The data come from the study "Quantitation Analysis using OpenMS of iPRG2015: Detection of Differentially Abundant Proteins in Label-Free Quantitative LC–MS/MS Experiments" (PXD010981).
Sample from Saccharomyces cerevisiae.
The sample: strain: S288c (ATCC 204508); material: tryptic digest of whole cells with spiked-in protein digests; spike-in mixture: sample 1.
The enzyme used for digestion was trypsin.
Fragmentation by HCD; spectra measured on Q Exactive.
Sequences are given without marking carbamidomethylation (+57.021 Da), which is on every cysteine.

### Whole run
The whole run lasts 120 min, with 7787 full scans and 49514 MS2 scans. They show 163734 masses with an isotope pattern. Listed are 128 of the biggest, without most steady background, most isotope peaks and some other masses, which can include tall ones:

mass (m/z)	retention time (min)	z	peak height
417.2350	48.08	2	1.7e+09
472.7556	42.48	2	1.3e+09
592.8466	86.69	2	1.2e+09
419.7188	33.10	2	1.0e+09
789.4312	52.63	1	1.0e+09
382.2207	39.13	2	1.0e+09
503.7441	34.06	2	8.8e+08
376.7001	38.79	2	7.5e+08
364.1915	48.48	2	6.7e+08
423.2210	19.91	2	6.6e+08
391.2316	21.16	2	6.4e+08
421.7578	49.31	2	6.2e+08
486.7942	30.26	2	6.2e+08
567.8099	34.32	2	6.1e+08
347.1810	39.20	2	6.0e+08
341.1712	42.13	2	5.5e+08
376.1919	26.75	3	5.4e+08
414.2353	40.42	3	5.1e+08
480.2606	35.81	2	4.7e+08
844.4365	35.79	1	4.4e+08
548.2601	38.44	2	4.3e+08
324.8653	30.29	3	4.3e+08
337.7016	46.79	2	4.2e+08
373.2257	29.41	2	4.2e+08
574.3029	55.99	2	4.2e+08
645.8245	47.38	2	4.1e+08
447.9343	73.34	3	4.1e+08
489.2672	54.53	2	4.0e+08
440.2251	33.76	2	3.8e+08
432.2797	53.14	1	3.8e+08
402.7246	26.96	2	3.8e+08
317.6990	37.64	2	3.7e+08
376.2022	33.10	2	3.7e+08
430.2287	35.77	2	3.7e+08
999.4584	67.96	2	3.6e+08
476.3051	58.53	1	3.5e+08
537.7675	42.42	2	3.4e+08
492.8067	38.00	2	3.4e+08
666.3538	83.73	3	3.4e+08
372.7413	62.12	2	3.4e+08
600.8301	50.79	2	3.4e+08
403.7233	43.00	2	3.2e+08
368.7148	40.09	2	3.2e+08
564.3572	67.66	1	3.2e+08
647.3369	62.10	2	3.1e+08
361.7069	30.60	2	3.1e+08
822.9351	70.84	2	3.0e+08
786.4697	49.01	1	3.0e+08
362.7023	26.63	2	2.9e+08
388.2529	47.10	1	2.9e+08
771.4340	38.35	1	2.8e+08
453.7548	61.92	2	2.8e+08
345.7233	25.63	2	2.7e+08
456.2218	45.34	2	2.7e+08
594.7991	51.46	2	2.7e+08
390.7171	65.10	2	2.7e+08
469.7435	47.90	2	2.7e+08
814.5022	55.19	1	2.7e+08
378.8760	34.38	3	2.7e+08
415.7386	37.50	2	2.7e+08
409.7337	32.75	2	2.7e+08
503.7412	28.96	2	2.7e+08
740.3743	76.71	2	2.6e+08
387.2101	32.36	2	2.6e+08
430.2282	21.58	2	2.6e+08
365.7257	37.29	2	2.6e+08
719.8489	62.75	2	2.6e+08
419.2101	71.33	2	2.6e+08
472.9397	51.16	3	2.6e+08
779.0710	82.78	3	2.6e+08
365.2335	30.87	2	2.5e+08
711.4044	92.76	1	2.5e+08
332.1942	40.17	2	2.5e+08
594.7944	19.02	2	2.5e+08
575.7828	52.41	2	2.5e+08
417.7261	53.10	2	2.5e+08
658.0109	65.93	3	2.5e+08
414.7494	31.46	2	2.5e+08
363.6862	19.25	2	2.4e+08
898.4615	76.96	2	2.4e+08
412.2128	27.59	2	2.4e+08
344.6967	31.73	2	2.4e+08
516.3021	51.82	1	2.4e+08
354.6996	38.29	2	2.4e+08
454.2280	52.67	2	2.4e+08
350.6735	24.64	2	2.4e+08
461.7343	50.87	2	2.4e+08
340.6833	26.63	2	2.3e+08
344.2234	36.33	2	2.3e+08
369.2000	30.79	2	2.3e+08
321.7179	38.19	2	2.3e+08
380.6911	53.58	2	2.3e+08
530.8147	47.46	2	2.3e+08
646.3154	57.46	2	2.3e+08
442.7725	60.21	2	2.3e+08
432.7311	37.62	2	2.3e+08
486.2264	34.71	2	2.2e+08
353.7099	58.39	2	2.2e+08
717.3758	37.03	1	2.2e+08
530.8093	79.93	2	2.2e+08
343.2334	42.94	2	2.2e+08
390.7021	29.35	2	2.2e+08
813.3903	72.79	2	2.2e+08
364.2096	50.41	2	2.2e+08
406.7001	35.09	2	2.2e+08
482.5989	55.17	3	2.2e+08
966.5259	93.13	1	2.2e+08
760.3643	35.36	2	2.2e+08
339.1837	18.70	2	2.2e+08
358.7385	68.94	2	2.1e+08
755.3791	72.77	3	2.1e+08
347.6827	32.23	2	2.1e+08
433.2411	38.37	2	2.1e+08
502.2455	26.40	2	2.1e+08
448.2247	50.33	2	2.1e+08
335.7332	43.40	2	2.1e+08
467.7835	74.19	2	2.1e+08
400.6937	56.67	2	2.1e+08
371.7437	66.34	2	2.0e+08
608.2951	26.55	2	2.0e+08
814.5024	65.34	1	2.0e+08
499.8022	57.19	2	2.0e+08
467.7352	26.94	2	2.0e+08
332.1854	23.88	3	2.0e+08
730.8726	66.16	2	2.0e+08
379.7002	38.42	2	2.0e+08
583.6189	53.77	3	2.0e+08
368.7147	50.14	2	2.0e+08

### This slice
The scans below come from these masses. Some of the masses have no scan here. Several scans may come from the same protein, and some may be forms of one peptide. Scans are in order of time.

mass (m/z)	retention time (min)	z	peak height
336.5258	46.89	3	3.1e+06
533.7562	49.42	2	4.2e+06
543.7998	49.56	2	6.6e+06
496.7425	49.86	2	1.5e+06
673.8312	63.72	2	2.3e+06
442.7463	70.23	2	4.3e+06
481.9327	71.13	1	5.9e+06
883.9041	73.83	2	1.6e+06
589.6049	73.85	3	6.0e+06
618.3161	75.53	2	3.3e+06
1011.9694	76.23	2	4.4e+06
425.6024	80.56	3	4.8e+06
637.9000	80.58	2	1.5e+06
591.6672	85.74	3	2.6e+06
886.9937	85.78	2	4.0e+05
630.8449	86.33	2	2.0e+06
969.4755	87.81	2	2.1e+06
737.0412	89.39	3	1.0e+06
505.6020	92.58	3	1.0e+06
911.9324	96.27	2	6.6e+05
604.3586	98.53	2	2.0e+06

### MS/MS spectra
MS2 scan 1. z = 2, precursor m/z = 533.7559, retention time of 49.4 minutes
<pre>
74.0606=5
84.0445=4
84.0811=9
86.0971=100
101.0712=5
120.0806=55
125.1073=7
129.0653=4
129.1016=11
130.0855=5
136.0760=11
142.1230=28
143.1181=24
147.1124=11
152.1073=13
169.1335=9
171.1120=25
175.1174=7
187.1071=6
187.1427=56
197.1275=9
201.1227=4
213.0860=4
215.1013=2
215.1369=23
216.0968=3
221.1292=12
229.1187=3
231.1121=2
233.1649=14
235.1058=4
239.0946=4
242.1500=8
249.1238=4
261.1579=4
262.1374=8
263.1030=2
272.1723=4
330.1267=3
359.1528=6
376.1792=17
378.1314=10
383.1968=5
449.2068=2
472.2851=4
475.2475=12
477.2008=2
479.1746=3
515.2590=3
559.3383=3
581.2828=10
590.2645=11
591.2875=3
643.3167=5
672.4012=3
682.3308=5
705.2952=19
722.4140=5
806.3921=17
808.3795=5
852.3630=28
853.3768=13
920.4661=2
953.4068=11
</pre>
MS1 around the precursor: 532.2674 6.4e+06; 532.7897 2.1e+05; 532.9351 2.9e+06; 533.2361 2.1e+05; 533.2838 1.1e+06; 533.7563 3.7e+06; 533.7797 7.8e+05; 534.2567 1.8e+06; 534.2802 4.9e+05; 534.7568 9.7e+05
Top hit: LTFDDVNDK (99%)
From: Glutathione synthetase GSH2 (GSH2, Q08220)
Labelled peaks: 74.0606 [immonium T] | 84.0811 [immonium K-NH3] | 86.0971 [immonium L/I] | 120.0806 [immonium F] | 129.1016 [y1-H2O] | 130.0855 [y1-NH3] | 147.1124 [y1] | 187.1071 [internal DV-CO] | 187.1427 [a2] | 197.1275 [b2-H2O] | 215.1013 [internal DV] | 215.1369 [b2] | 229.1187 [y4-H2O++] | 262.1374 [y2] | 330.1267 [internal DDV] | 359.1528 [y3-NH3] | 376.1792 [y3] | 475.2475 [y4] | 479.1746 [internal TFDD] | 590.2645 [y5] | 705.2952 [y6] | 852.3630 [y7] | 953.4068 [y8]

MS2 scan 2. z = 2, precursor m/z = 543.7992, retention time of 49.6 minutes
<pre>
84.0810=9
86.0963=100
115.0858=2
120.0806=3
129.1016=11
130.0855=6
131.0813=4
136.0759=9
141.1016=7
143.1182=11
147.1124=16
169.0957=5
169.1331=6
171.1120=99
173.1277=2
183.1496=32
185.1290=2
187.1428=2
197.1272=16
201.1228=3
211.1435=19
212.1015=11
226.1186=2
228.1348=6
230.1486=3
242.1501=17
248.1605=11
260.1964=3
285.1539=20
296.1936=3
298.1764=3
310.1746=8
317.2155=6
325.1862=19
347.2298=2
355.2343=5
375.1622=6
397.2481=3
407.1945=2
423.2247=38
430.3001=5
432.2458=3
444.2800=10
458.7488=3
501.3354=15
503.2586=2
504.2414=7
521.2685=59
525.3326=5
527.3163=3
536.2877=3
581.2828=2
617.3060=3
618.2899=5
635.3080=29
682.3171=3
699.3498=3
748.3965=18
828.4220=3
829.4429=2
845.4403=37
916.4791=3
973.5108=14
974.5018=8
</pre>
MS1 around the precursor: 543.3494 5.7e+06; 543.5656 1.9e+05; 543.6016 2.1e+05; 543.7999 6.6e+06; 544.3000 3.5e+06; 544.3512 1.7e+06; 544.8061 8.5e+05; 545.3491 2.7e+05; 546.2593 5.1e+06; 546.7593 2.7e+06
Top hit: IGAPLNPNYK (99%)
From: Oxalate--CoA ligase (PCS60, P38137)
Labelled peaks: 84.0810 [immonium K-NH3] | 86.0963 [immonium L/I] | 129.1016 [y1-H2O] | 130.0855 [y1-NH3] | 136.0759 [immonium Y] | 141.1016 [internal AP-CO] | 143.1182 [a2] | 147.1124 [y1] | 169.0957 [internal AP] | 171.1120 [b2] | 183.1496 [internal PL-CO] | 211.1435 [internal PL] | 212.1015 [internal NP] | 226.1186 [internal GAP] | 228.1348 [internal LN] | 242.1501 [b3] | 310.1746 [y2] | 325.1862 [internal PLN] | 375.1622 [internal PNY] | 407.1945 [y3-NH3] | 423.2247 [y7++] | 458.7488 [y8++] | 503.2586 [y4-H2O] | 504.2414 [y4-NH3] | 521.2685 [y4] | 618.2899 [y5-NH3] | 635.3080 [y5] | 748.3965 [y6] | 828.4220 [y7-NH3] | 845.4403 [y7] | 916.4791 [y8] | 973.5108 [y9]

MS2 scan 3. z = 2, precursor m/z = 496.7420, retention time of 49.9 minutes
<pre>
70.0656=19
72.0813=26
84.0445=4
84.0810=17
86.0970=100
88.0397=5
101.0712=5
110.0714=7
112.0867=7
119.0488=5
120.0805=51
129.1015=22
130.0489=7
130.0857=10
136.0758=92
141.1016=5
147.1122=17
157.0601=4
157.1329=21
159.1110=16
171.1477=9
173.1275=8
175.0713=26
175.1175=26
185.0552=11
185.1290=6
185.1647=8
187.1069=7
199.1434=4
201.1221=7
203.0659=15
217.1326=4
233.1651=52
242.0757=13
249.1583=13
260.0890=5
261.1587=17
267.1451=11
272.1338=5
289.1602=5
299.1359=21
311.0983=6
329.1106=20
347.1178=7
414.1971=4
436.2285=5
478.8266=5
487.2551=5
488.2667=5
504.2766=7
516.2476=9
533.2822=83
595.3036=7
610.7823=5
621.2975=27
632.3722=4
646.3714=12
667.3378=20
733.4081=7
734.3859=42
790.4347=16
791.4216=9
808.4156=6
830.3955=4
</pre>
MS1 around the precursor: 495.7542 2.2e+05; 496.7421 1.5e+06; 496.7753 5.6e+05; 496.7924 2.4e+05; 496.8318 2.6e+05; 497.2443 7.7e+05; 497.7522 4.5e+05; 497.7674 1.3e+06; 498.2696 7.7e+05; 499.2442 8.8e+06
Top hit: DSGSLPFNR (99%)
From: Vacuole morphology and inheritance protein 14 (VAC14, Q06708)
Labelled peaks: 70.0656 [immonium P] | 86.0970 [immonium L/I] | 88.0397 [a1] | 112.0867 [immonium R-NH3] | 120.0805 [immonium F] | 173.1275 [internal SL-CO] | 175.0713 [a2] | 175.1175 [y1] | 185.0552 [b2-H2O] | 201.1221 [internal SL] | 203.0659 [b2] | 242.0757 [b3-H2O] | 260.0890 [b3] | 267.1451 [y4++] | 272.1338 [y2-NH3] | 289.1602 [y2] | 329.1106 [b4-H2O] | 347.1178 [b4] | 436.2285 [y3] | 516.2476 [y4-NH3] | 533.2822 [y4] | 646.3714 [y5] | 733.4081 [y6] | 790.4347 [y7]

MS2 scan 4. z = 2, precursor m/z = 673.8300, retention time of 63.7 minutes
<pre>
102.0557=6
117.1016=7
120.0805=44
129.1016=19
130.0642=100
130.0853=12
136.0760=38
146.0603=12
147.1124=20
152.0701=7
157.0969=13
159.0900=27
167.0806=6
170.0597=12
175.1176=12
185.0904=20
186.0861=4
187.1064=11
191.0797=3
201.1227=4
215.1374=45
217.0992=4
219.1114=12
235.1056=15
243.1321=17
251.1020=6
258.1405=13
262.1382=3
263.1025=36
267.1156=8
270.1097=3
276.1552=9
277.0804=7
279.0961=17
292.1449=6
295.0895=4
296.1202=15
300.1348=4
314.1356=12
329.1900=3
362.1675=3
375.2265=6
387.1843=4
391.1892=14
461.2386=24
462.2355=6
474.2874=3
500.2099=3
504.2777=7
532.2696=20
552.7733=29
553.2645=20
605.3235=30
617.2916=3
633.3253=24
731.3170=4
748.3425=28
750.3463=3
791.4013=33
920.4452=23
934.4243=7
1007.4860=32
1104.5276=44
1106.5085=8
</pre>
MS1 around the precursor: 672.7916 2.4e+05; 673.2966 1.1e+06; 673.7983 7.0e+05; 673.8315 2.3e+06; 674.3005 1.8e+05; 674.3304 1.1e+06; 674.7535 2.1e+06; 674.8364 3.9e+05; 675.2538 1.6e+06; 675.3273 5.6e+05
Top hit: LEPSEWTISER (99%)
From: Branched-chain-amino-acid aminotransferase, cytosolic (BAT2, P47176)
Labelled peaks: 102.0557 [immonium E] | 159.0900 [immonium W] | 175.1176 [y1] | 215.1374 [a2] | 243.1321 [b2] | 314.1356 [internal EPS] | 391.1892 [y3] | 500.2099 [internal PSEW] | 504.2777 [y4] | 552.7733 [y9++] | 605.3235 [y5] | 617.2916 [y10++] | 791.4013 [y6] | 920.4452 [y7] | 1007.4860 [y8] | 1104.5276 [y9]

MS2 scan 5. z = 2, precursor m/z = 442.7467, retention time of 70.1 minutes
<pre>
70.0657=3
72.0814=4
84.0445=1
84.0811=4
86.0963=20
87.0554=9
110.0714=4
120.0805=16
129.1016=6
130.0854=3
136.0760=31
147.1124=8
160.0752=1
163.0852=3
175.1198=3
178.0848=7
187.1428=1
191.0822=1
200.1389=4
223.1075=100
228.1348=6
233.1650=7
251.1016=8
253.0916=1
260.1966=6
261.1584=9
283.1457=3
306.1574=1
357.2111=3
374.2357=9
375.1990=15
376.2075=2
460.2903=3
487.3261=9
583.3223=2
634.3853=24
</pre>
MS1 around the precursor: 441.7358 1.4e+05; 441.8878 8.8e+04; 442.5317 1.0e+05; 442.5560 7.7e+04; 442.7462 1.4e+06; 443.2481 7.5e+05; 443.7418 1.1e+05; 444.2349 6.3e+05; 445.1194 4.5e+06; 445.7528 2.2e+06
Top hit: SYFLNLK (99%)
From: Golgi to ER traffic protein 4 (GET4, Q12125)
Labelled peaks: 84.0811 [immonium K-NH3] | 86.0963 [immonium L/I] | 87.0554 [immonium N] | 120.0805 [immonium F] | 129.1016 [y1-H2O] | 130.0854 [y1-NH3] | 136.0760 [immonium Y] | 147.1124 [y1] | 200.1389 [internal LN-CO] | 223.1075 [a2] | 228.1348 [internal LN] | 233.1650 [internal FL-CO] | 251.1016 [b2] | 260.1966 [y2] | 261.1584 [internal FL] | 357.2111 [y3-NH3] | 374.2357 [y3] | 375.1990 [internal FLN] | 487.3261 [y4] | 634.3853 [y5]

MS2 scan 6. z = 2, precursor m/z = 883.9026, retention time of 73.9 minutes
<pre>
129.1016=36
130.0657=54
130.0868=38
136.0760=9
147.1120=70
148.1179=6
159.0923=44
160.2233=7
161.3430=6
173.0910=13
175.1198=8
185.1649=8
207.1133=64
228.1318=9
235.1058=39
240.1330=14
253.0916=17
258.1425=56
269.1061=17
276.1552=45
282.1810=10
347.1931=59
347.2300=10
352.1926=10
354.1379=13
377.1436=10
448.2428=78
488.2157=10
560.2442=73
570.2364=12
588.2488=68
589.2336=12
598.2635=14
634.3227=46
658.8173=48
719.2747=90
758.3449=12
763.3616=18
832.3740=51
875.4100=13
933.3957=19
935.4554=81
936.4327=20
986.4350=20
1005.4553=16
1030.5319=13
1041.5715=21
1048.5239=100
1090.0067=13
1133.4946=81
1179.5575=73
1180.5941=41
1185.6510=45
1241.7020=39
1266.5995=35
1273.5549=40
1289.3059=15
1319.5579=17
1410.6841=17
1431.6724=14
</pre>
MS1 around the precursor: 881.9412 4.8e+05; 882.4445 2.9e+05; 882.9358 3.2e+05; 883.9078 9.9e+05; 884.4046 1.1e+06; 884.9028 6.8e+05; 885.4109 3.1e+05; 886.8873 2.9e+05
Top hit: SFTDHMLTAEWTAEK (99%)
From: Branched-chain-amino-acid aminotransferase, cytosolic (BAT2, P47176)
Labelled peaks: 129.1016 [y1-H2O] | 130.0868 [y1-NH3] | 147.1120 [y1] | 159.0923 [immonium W] | 173.0910 [internal TA] | 207.1133 [a2] | 235.1058 [b2] | 253.0916 [internal DH] | 258.1425 [y2-H2O] | 269.1061 [internal HM] | 276.1552 [y2] | 347.1931 [y3] | 354.1379 [internal TDH] | 448.2428 [y4] | 488.2157 [internal TAEW] | 560.2442 [a5] | 570.2364 [b5-H2O] | 588.2488 [b5] | 634.3227 [y5] | 658.8173 [y11++] | 719.2747 [b6] | 758.3449 [y13-NH3++] | 763.3616 [y6] | 832.3740 [b7] | 875.4100 [parent-NH3++] | 933.3957 [b8] | 935.4554 [y8] | 986.4350 [b9-H2O] | 1030.5319 [y9-H2O] | 1048.5239 [y9] | 1133.4946 [b10] | 1179.5575 [y10] | 1319.5579 [b11] | 1431.6724 [y12]

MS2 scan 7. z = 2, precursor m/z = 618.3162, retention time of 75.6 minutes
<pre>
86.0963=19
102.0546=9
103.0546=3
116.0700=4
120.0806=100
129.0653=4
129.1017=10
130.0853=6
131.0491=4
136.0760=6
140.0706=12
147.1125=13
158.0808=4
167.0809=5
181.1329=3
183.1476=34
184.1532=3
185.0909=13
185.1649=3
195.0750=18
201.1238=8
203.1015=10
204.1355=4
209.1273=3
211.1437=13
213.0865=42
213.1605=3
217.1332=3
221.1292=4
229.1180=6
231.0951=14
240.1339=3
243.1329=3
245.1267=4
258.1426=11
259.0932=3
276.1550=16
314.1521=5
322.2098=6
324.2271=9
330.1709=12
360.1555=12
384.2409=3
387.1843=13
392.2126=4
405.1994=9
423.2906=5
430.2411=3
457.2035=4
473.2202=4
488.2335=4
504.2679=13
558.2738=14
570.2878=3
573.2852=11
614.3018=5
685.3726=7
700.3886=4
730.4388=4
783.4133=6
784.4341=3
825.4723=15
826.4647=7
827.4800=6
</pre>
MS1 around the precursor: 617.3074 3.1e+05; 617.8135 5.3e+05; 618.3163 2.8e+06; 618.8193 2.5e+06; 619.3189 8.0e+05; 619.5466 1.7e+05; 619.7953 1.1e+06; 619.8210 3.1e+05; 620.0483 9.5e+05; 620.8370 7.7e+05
Top hit: no reliable match

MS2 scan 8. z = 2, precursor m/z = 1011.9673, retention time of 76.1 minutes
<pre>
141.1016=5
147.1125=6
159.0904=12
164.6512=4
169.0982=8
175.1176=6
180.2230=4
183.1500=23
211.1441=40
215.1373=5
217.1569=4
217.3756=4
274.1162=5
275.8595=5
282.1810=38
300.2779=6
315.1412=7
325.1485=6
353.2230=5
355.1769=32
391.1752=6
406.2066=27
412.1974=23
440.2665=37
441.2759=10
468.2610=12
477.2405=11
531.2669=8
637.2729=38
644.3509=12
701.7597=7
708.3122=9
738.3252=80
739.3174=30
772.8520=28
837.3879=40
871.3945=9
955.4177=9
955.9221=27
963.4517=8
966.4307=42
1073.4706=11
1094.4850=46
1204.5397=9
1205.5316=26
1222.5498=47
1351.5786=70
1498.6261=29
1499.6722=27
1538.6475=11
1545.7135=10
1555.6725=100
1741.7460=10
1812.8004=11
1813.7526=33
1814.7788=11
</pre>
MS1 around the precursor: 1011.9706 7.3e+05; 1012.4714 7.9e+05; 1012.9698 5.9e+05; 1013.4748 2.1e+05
Top hit: LPAWGFEQQEVTCASSGR (99%)
From: Dolichyl-phosphate-mannose--protein mannosyltransferase 1 (PMT1, P33775)
Labelled peaks: 141.1016 [internal PA-CO] | 159.0904 [immonium W] | 169.0982 [internal PA] | 175.1176 [y1] | 183.1500 [a2] | 211.1441 [b2] | 282.1810 [b3] | 355.1769 [internal PAW] | 391.1752 [internal WGF] | 406.2066 [y4] | 412.1974 [internal PAWG] | 440.2665 [a4] | 468.2610 [b4] | 477.2405 [y5] | 637.2729 [y6] | 738.3252 [y7] | 837.3879 [y8] | 871.3945 [y15++] | 955.4177 [y17++] | 966.4307 [y9] | 1094.4850 [y10] | 1204.5397 [y11-H2O] | 1205.5316 [y11-NH3] | 1222.5498 [y11] | 1351.5786 [y12] | 1538.6475 [y14-NH3] | 1555.6725 [y14] | 1741.7460 [y15] | 1812.8004 [y16]

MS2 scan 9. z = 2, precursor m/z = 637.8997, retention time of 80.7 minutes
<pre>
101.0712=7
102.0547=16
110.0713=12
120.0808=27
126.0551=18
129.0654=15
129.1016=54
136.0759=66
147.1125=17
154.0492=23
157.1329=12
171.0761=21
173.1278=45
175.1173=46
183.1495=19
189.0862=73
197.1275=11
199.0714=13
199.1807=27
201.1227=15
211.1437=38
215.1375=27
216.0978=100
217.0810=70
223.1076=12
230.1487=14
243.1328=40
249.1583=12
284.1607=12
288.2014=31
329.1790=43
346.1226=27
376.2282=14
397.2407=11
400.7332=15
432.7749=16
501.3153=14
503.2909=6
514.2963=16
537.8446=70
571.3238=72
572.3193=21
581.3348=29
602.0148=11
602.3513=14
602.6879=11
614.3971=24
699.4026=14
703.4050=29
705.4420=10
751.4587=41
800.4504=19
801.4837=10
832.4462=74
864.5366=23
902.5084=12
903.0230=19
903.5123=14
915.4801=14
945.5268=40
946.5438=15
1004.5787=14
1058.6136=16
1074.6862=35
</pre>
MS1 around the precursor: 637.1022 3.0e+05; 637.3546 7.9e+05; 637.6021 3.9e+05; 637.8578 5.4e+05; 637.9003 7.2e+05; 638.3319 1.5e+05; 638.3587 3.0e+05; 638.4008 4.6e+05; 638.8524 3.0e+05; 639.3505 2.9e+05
Top hit: TVPLLHLNIVR (99%)
From: Oxalate--CoA ligase (PCS60, P38137)
Labelled peaks: 110.0713 [immonium H] | 173.1278 [a2] | 175.1173 [y1] | 201.1227 [b2] | 376.2282 [y6++] | 432.7749 [y7++] | 501.3153 [y4] | 537.8446 [y9++] | 614.3971 [y5] | 751.4587 [y6] | 864.5366 [y7] | 1074.6862 [y9]

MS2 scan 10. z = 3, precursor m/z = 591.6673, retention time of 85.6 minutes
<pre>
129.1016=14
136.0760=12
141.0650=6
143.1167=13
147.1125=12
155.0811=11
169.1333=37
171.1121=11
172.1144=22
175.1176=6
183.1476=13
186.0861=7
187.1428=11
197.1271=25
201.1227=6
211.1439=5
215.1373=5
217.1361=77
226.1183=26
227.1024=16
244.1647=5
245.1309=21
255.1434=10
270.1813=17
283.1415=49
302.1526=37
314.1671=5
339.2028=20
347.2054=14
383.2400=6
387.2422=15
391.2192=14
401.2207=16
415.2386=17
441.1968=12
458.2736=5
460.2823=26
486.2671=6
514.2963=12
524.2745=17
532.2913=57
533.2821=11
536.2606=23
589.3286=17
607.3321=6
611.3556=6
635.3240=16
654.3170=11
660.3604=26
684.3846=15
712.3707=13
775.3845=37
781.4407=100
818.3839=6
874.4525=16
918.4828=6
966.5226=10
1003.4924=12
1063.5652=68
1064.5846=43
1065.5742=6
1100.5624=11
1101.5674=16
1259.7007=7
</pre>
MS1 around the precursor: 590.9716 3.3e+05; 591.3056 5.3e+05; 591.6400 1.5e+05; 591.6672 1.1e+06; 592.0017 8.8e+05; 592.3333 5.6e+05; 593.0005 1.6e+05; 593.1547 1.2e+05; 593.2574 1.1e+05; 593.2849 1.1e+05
Top hit: MIGLVPVPGQPGLMHVK (99%)
From: SNF1 protein kinase subunit beta-3 (GAL83, Q04739)
Labelled peaks: 129.1016 [y1-H2O] | 147.1125 [y1] | 217.1361 [a2] | 245.1309 [b2] | 270.1813 [internal GLV] | 283.1415 [internal PGQ] | 302.1526 [b3] | 383.2400 [y3] | 387.2422 [a4] | 391.2192 [y7++] | 415.2386 [b4] | 514.2963 [b5] | 532.2913 [y10++] | 536.2606 [internal PGLMH] | 611.3556 [b6] | 684.3846 [y6] | 781.4407 [y7] | 966.5226 [y9] | 1063.5652 [y10] | 1259.7007 [b13]

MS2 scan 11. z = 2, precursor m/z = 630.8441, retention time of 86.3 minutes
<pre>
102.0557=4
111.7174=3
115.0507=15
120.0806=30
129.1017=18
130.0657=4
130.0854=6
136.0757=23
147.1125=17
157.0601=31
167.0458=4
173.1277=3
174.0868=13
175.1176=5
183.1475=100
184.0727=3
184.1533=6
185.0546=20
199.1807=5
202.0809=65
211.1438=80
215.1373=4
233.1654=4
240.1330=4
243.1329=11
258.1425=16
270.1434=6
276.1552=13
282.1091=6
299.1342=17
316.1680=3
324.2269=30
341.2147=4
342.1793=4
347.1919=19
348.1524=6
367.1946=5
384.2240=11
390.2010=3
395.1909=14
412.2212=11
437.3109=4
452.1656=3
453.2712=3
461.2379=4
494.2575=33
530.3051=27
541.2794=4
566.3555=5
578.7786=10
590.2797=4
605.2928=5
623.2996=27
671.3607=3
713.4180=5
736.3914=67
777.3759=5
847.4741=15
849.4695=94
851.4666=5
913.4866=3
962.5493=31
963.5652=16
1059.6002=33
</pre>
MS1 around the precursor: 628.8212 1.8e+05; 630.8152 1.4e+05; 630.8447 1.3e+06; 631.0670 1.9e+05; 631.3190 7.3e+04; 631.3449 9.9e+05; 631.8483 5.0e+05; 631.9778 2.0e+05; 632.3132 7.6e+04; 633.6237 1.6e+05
Top hit: SNPLLLEFAEK (99%)
From: Inclusion body clearance protein IML2 (IML2, P47031)
Labelled peaks: 102.0557 [immonium E] | 120.0806 [immonium F] | 129.1017 [y1-H2O] | 130.0854 [y1-NH3] | 147.1125 [y1] | 174.0868 [a2] | 183.1475 [internal PL-CO] | 184.0727 [b2-H2O] | 185.0546 [b2-NH3] | 202.0809 [b2] | 211.1438 [internal PL] | 215.1373 [internal LE-CO] | 243.1329 [internal LE] | 258.1425 [y2-H2O] | 276.1552 [y2] | 282.1091 [b3-NH3] | 299.1342 [b3] | 324.2269 [internal PLL] | 347.1919 [y3] | 348.1524 [internal EFA] | 384.2240 [a4] | 390.2010 [internal LEF] | 395.1909 [b4-NH3] | 412.2212 [b4] | 437.3109 [internal PLLL] | 461.2379 [internal LEFA] | 494.2575 [y4] | 530.3051 [y9++] | 566.3555 [internal PLLLE] | 605.2928 [y5-H2O] | 623.2996 [y5] | 713.4180 [internal PLLLEF] | 736.3914 [y6] | 849.4695 [y7] | 962.5493 [y8] | 1059.6002 [y9]

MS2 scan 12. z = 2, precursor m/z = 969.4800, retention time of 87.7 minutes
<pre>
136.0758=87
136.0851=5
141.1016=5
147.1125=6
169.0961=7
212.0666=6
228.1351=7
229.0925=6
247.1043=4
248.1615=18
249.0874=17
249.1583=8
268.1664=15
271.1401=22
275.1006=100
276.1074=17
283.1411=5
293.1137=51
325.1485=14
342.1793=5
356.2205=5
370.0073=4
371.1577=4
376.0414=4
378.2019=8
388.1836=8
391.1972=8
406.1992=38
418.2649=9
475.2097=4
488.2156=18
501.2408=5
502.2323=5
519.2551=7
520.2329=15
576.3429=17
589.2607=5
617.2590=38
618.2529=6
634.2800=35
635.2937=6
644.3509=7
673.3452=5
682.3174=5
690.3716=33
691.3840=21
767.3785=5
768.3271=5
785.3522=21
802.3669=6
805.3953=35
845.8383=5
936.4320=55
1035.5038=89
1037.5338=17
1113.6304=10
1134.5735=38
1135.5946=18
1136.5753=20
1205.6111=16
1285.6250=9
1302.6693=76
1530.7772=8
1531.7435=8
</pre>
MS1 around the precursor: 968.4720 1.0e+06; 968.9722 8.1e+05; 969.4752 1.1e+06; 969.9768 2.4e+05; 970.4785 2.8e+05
Top hit: none found

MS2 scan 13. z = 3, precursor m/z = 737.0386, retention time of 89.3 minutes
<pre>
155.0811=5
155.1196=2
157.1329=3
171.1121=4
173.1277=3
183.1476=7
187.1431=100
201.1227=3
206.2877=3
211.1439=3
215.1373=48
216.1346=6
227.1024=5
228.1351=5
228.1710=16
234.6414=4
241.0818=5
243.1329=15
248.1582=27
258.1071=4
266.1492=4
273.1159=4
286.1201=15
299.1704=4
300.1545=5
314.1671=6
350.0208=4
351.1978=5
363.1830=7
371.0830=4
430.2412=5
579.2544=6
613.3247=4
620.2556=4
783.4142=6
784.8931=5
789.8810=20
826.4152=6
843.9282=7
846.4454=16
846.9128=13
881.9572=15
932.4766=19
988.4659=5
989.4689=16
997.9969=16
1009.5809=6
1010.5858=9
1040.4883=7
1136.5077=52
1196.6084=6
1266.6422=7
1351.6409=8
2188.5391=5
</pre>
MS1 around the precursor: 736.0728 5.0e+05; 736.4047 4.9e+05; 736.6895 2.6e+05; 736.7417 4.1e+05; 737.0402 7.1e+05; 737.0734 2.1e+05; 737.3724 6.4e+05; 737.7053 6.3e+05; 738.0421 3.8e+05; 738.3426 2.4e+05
Top hit: TLMTALGGLSKPLSMETDDTK (99%)
From: Vacuole morphology and inheritance protein 14 (VAC14, Q06708)
Labelled peaks: 171.1121 [internal LG] | 173.1277 [internal LS-CO] | 183.1476 [internal PL-CO] | 187.1431 [a2] | 201.1227 [internal LS] | 211.1439 [internal PL] | 215.1373 [b2] | 216.1346 [internal SK] | 228.1351 [internal LGG] | 248.1582 [y2] | 299.1704 [internal ALGG] | 363.1830 [y3] | 579.2544 [y5] | 613.3247 [b6-H2O] | 789.8810 [y15++] | 846.4454 [y16++] | 881.9572 [y17++] | 932.4766 [y18++] | 989.4689 [y19-NH3++] | 997.9969 [y19++] | 1136.5077 [y10] | 1351.6409 [y12]

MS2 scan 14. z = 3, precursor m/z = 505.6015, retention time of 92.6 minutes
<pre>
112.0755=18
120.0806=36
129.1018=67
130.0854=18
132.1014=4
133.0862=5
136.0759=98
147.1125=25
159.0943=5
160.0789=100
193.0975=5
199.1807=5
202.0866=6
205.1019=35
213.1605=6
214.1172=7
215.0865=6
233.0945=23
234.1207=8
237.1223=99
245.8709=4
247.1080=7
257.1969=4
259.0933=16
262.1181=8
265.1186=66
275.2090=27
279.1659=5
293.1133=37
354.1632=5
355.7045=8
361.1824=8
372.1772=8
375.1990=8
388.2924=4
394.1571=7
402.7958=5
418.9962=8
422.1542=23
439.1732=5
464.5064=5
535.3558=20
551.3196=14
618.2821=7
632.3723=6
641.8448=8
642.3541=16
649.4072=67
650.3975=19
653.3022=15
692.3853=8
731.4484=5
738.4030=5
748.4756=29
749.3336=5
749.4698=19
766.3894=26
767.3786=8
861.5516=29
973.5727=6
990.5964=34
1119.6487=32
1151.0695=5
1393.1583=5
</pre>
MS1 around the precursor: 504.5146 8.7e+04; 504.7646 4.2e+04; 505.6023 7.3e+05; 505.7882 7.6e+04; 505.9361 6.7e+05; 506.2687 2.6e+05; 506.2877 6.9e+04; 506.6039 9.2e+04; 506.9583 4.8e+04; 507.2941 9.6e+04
Top hit: MTYEELVNFLKK (99%)
From: Oxalate--CoA ligase (PCS60, P38137)
Labelled peaks: 120.0806 [immonium F] | 129.1018 [y1-H2O] | 130.0854 [y1-NH3] | 136.0759 [immonium Y] | 147.1125 [y1] | 205.1019 [a2] | 213.1605 [internal LV] | 214.1172 [internal VN] | 215.0865 [b2-H2O] | 233.0945 [b2] | 237.1223 [internal TY-CO] | 247.1080 [internal TY-H2O] | 257.1969 [y2-H2O] | 259.0933 [internal EE] | 262.1181 [internal NF] | 265.1186 [internal TY] | 275.2090 [y2] | 293.1133 [internal YE] | 354.1632 [internal EEL-H2O] | 372.1772 [internal EEL] | 388.2924 [y3] | 422.1542 [internal YEE] | 535.3558 [y4] | 551.3196 [y9-H2O++] | 632.3723 [y5-NH3] | 641.8448 [y10++] | 649.4072 [y5] | 692.3853 [y11++] | 731.4484 [y6-NH3] | 748.4756 [y6] | 861.5516 [y7] | 973.5727 [y8-NH3] | 990.5964 [y8] | 1119.6487 [y9]

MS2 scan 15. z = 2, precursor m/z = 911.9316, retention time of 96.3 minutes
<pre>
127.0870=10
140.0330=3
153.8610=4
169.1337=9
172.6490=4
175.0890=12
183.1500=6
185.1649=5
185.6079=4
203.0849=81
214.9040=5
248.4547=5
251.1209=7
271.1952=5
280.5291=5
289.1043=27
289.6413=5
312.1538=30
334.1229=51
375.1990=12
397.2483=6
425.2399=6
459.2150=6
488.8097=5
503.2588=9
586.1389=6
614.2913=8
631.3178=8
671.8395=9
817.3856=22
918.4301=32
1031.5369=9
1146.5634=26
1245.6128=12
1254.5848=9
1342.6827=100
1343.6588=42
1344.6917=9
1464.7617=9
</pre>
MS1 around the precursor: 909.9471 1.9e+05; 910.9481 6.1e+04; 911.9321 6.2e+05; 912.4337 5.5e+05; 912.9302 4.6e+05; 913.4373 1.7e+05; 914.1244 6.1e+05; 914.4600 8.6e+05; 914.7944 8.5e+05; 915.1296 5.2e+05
Top hit: AMMFPVDITWQQGGNK (99%)
From: SNF1 protein kinase subunit beta-3 (GAL83, Q04739)
Labelled peaks: 175.0890 [a2] | 203.0849 [b2] | 312.1538 [internal PVD] | 334.1229 [b3] | 375.1990 [y4] | 425.2399 [internal PVDI] | 503.2588 [y5] | 614.2913 [y6-NH3] | 631.3178 [y6] | 671.8395 [y12++] | 817.3856 [y7] | 918.4301 [y8] | 1031.5369 [y9] | 1146.5634 [y10] | 1245.6128 [y11] | 1342.6827 [y12]

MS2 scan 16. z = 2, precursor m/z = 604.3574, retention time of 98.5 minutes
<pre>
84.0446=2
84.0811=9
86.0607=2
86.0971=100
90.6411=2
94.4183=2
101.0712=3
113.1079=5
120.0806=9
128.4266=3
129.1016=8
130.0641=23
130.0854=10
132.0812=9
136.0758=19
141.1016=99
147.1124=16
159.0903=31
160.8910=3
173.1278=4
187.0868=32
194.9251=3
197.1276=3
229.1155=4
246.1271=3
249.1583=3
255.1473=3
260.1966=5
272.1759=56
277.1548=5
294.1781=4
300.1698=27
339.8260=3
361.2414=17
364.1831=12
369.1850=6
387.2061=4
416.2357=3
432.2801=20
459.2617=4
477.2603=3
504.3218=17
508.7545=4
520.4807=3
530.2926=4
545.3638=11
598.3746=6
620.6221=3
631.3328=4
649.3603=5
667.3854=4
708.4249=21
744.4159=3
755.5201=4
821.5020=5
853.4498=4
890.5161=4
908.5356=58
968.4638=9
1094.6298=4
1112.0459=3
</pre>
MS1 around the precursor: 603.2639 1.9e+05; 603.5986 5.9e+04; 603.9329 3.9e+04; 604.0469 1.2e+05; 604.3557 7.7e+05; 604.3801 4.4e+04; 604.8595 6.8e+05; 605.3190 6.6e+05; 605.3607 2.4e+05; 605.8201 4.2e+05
Top hit: LWSLYLATLK (99%)
From: Glutathione synthetase GSH2 (GSH2, Q08220)
Labelled peaks: 84.0811 [immonium K-NH3] | 86.0971 [immonium L/I] | 129.1016 [y1-H2O] | 130.0854 [y1-NH3] | 136.0758 [immonium Y] | 147.1124 [y1] | 159.0903 [immonium W] | 249.1583 [internal LY-CO] | 260.1966 [y2] | 272.1759 [a2] | 277.1548 [internal LY] | 300.1698 [b2] | 361.2414 [y3] | 364.1831 [internal SLY] | 369.1850 [b3-H2O] | 387.2061 [b3] | 432.2801 [y4] | 545.3638 [y5] | 708.4249 [y6] | 821.5020 [y7] | 908.5356 [y8] | 1094.6298 [y9]

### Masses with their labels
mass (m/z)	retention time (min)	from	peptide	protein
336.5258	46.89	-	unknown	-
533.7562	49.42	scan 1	LTFDDVNDK	GSH2
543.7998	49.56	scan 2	IGAPLNPNYK	PCS60
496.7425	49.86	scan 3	DSGSLPFNR	VAC14
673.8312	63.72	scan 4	LEPSEWTISER	BAT2
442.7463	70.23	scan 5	SYFLNLK	GET4
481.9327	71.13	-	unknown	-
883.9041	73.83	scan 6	SFTDHMLTAEWTAEK	BAT2
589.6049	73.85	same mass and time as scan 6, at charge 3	SFTDHMLTAEWTAEK	BAT2
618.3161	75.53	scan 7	unknown	-
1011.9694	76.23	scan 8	LPAWGFEQQEVTCASSGR	PMT1
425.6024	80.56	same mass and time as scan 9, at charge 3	TVPLLHLNIVR	PCS60
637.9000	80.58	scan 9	TVPLLHLNIVR	PCS60
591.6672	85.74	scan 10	MIGLVPVPGQPGLMHVK	GAL83
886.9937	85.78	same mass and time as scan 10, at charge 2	MIGLVPVPGQPGLMHVK	GAL83
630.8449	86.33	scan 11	SNPLLLEFAEK	IML2
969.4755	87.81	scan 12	unknown	-
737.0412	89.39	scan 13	TLMTALGGLSKPLSMETDDTK	VAC14
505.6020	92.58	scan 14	MTYEELVNFLKK	PCS60
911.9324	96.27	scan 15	AMMFPVDITWQQGGNK	GAL83
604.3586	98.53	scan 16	LWSLYLATLK	GSH2

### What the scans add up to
- Scans 1 and 16: 2 peptides of Glutathione synthetase GSH2 (GSH2, Q08220). These scans cover residues 104-113 and 252-260 of its 491 residues.
- Scans 2, 9 and 14: 3 peptides of Oxalate--CoA ligase (PCS60, P38137). These scans cover residues 88-97, 206-216 and 488-499 of its 543 residues.
- Scans 3 and 13: 2 peptides of Vacuole morphology and inheritance protein 14 (VAC14, Q06708). These scans cover residues 324-344 and 864-872 of its 880 residues.
- Scans 4 and 6: 2 peptides of Branched-chain-amino-acid aminotransferase, cytosolic (BAT2, P47176). These scans cover residues 33-47 and 283-293 of its 376 residues.
- Scans 10 and 15: 2 peptides of SNF1 protein kinase subunit beta-3 (GAL83, Q04739). These scans cover residues 159-174 and 187-203 of its 417 residues.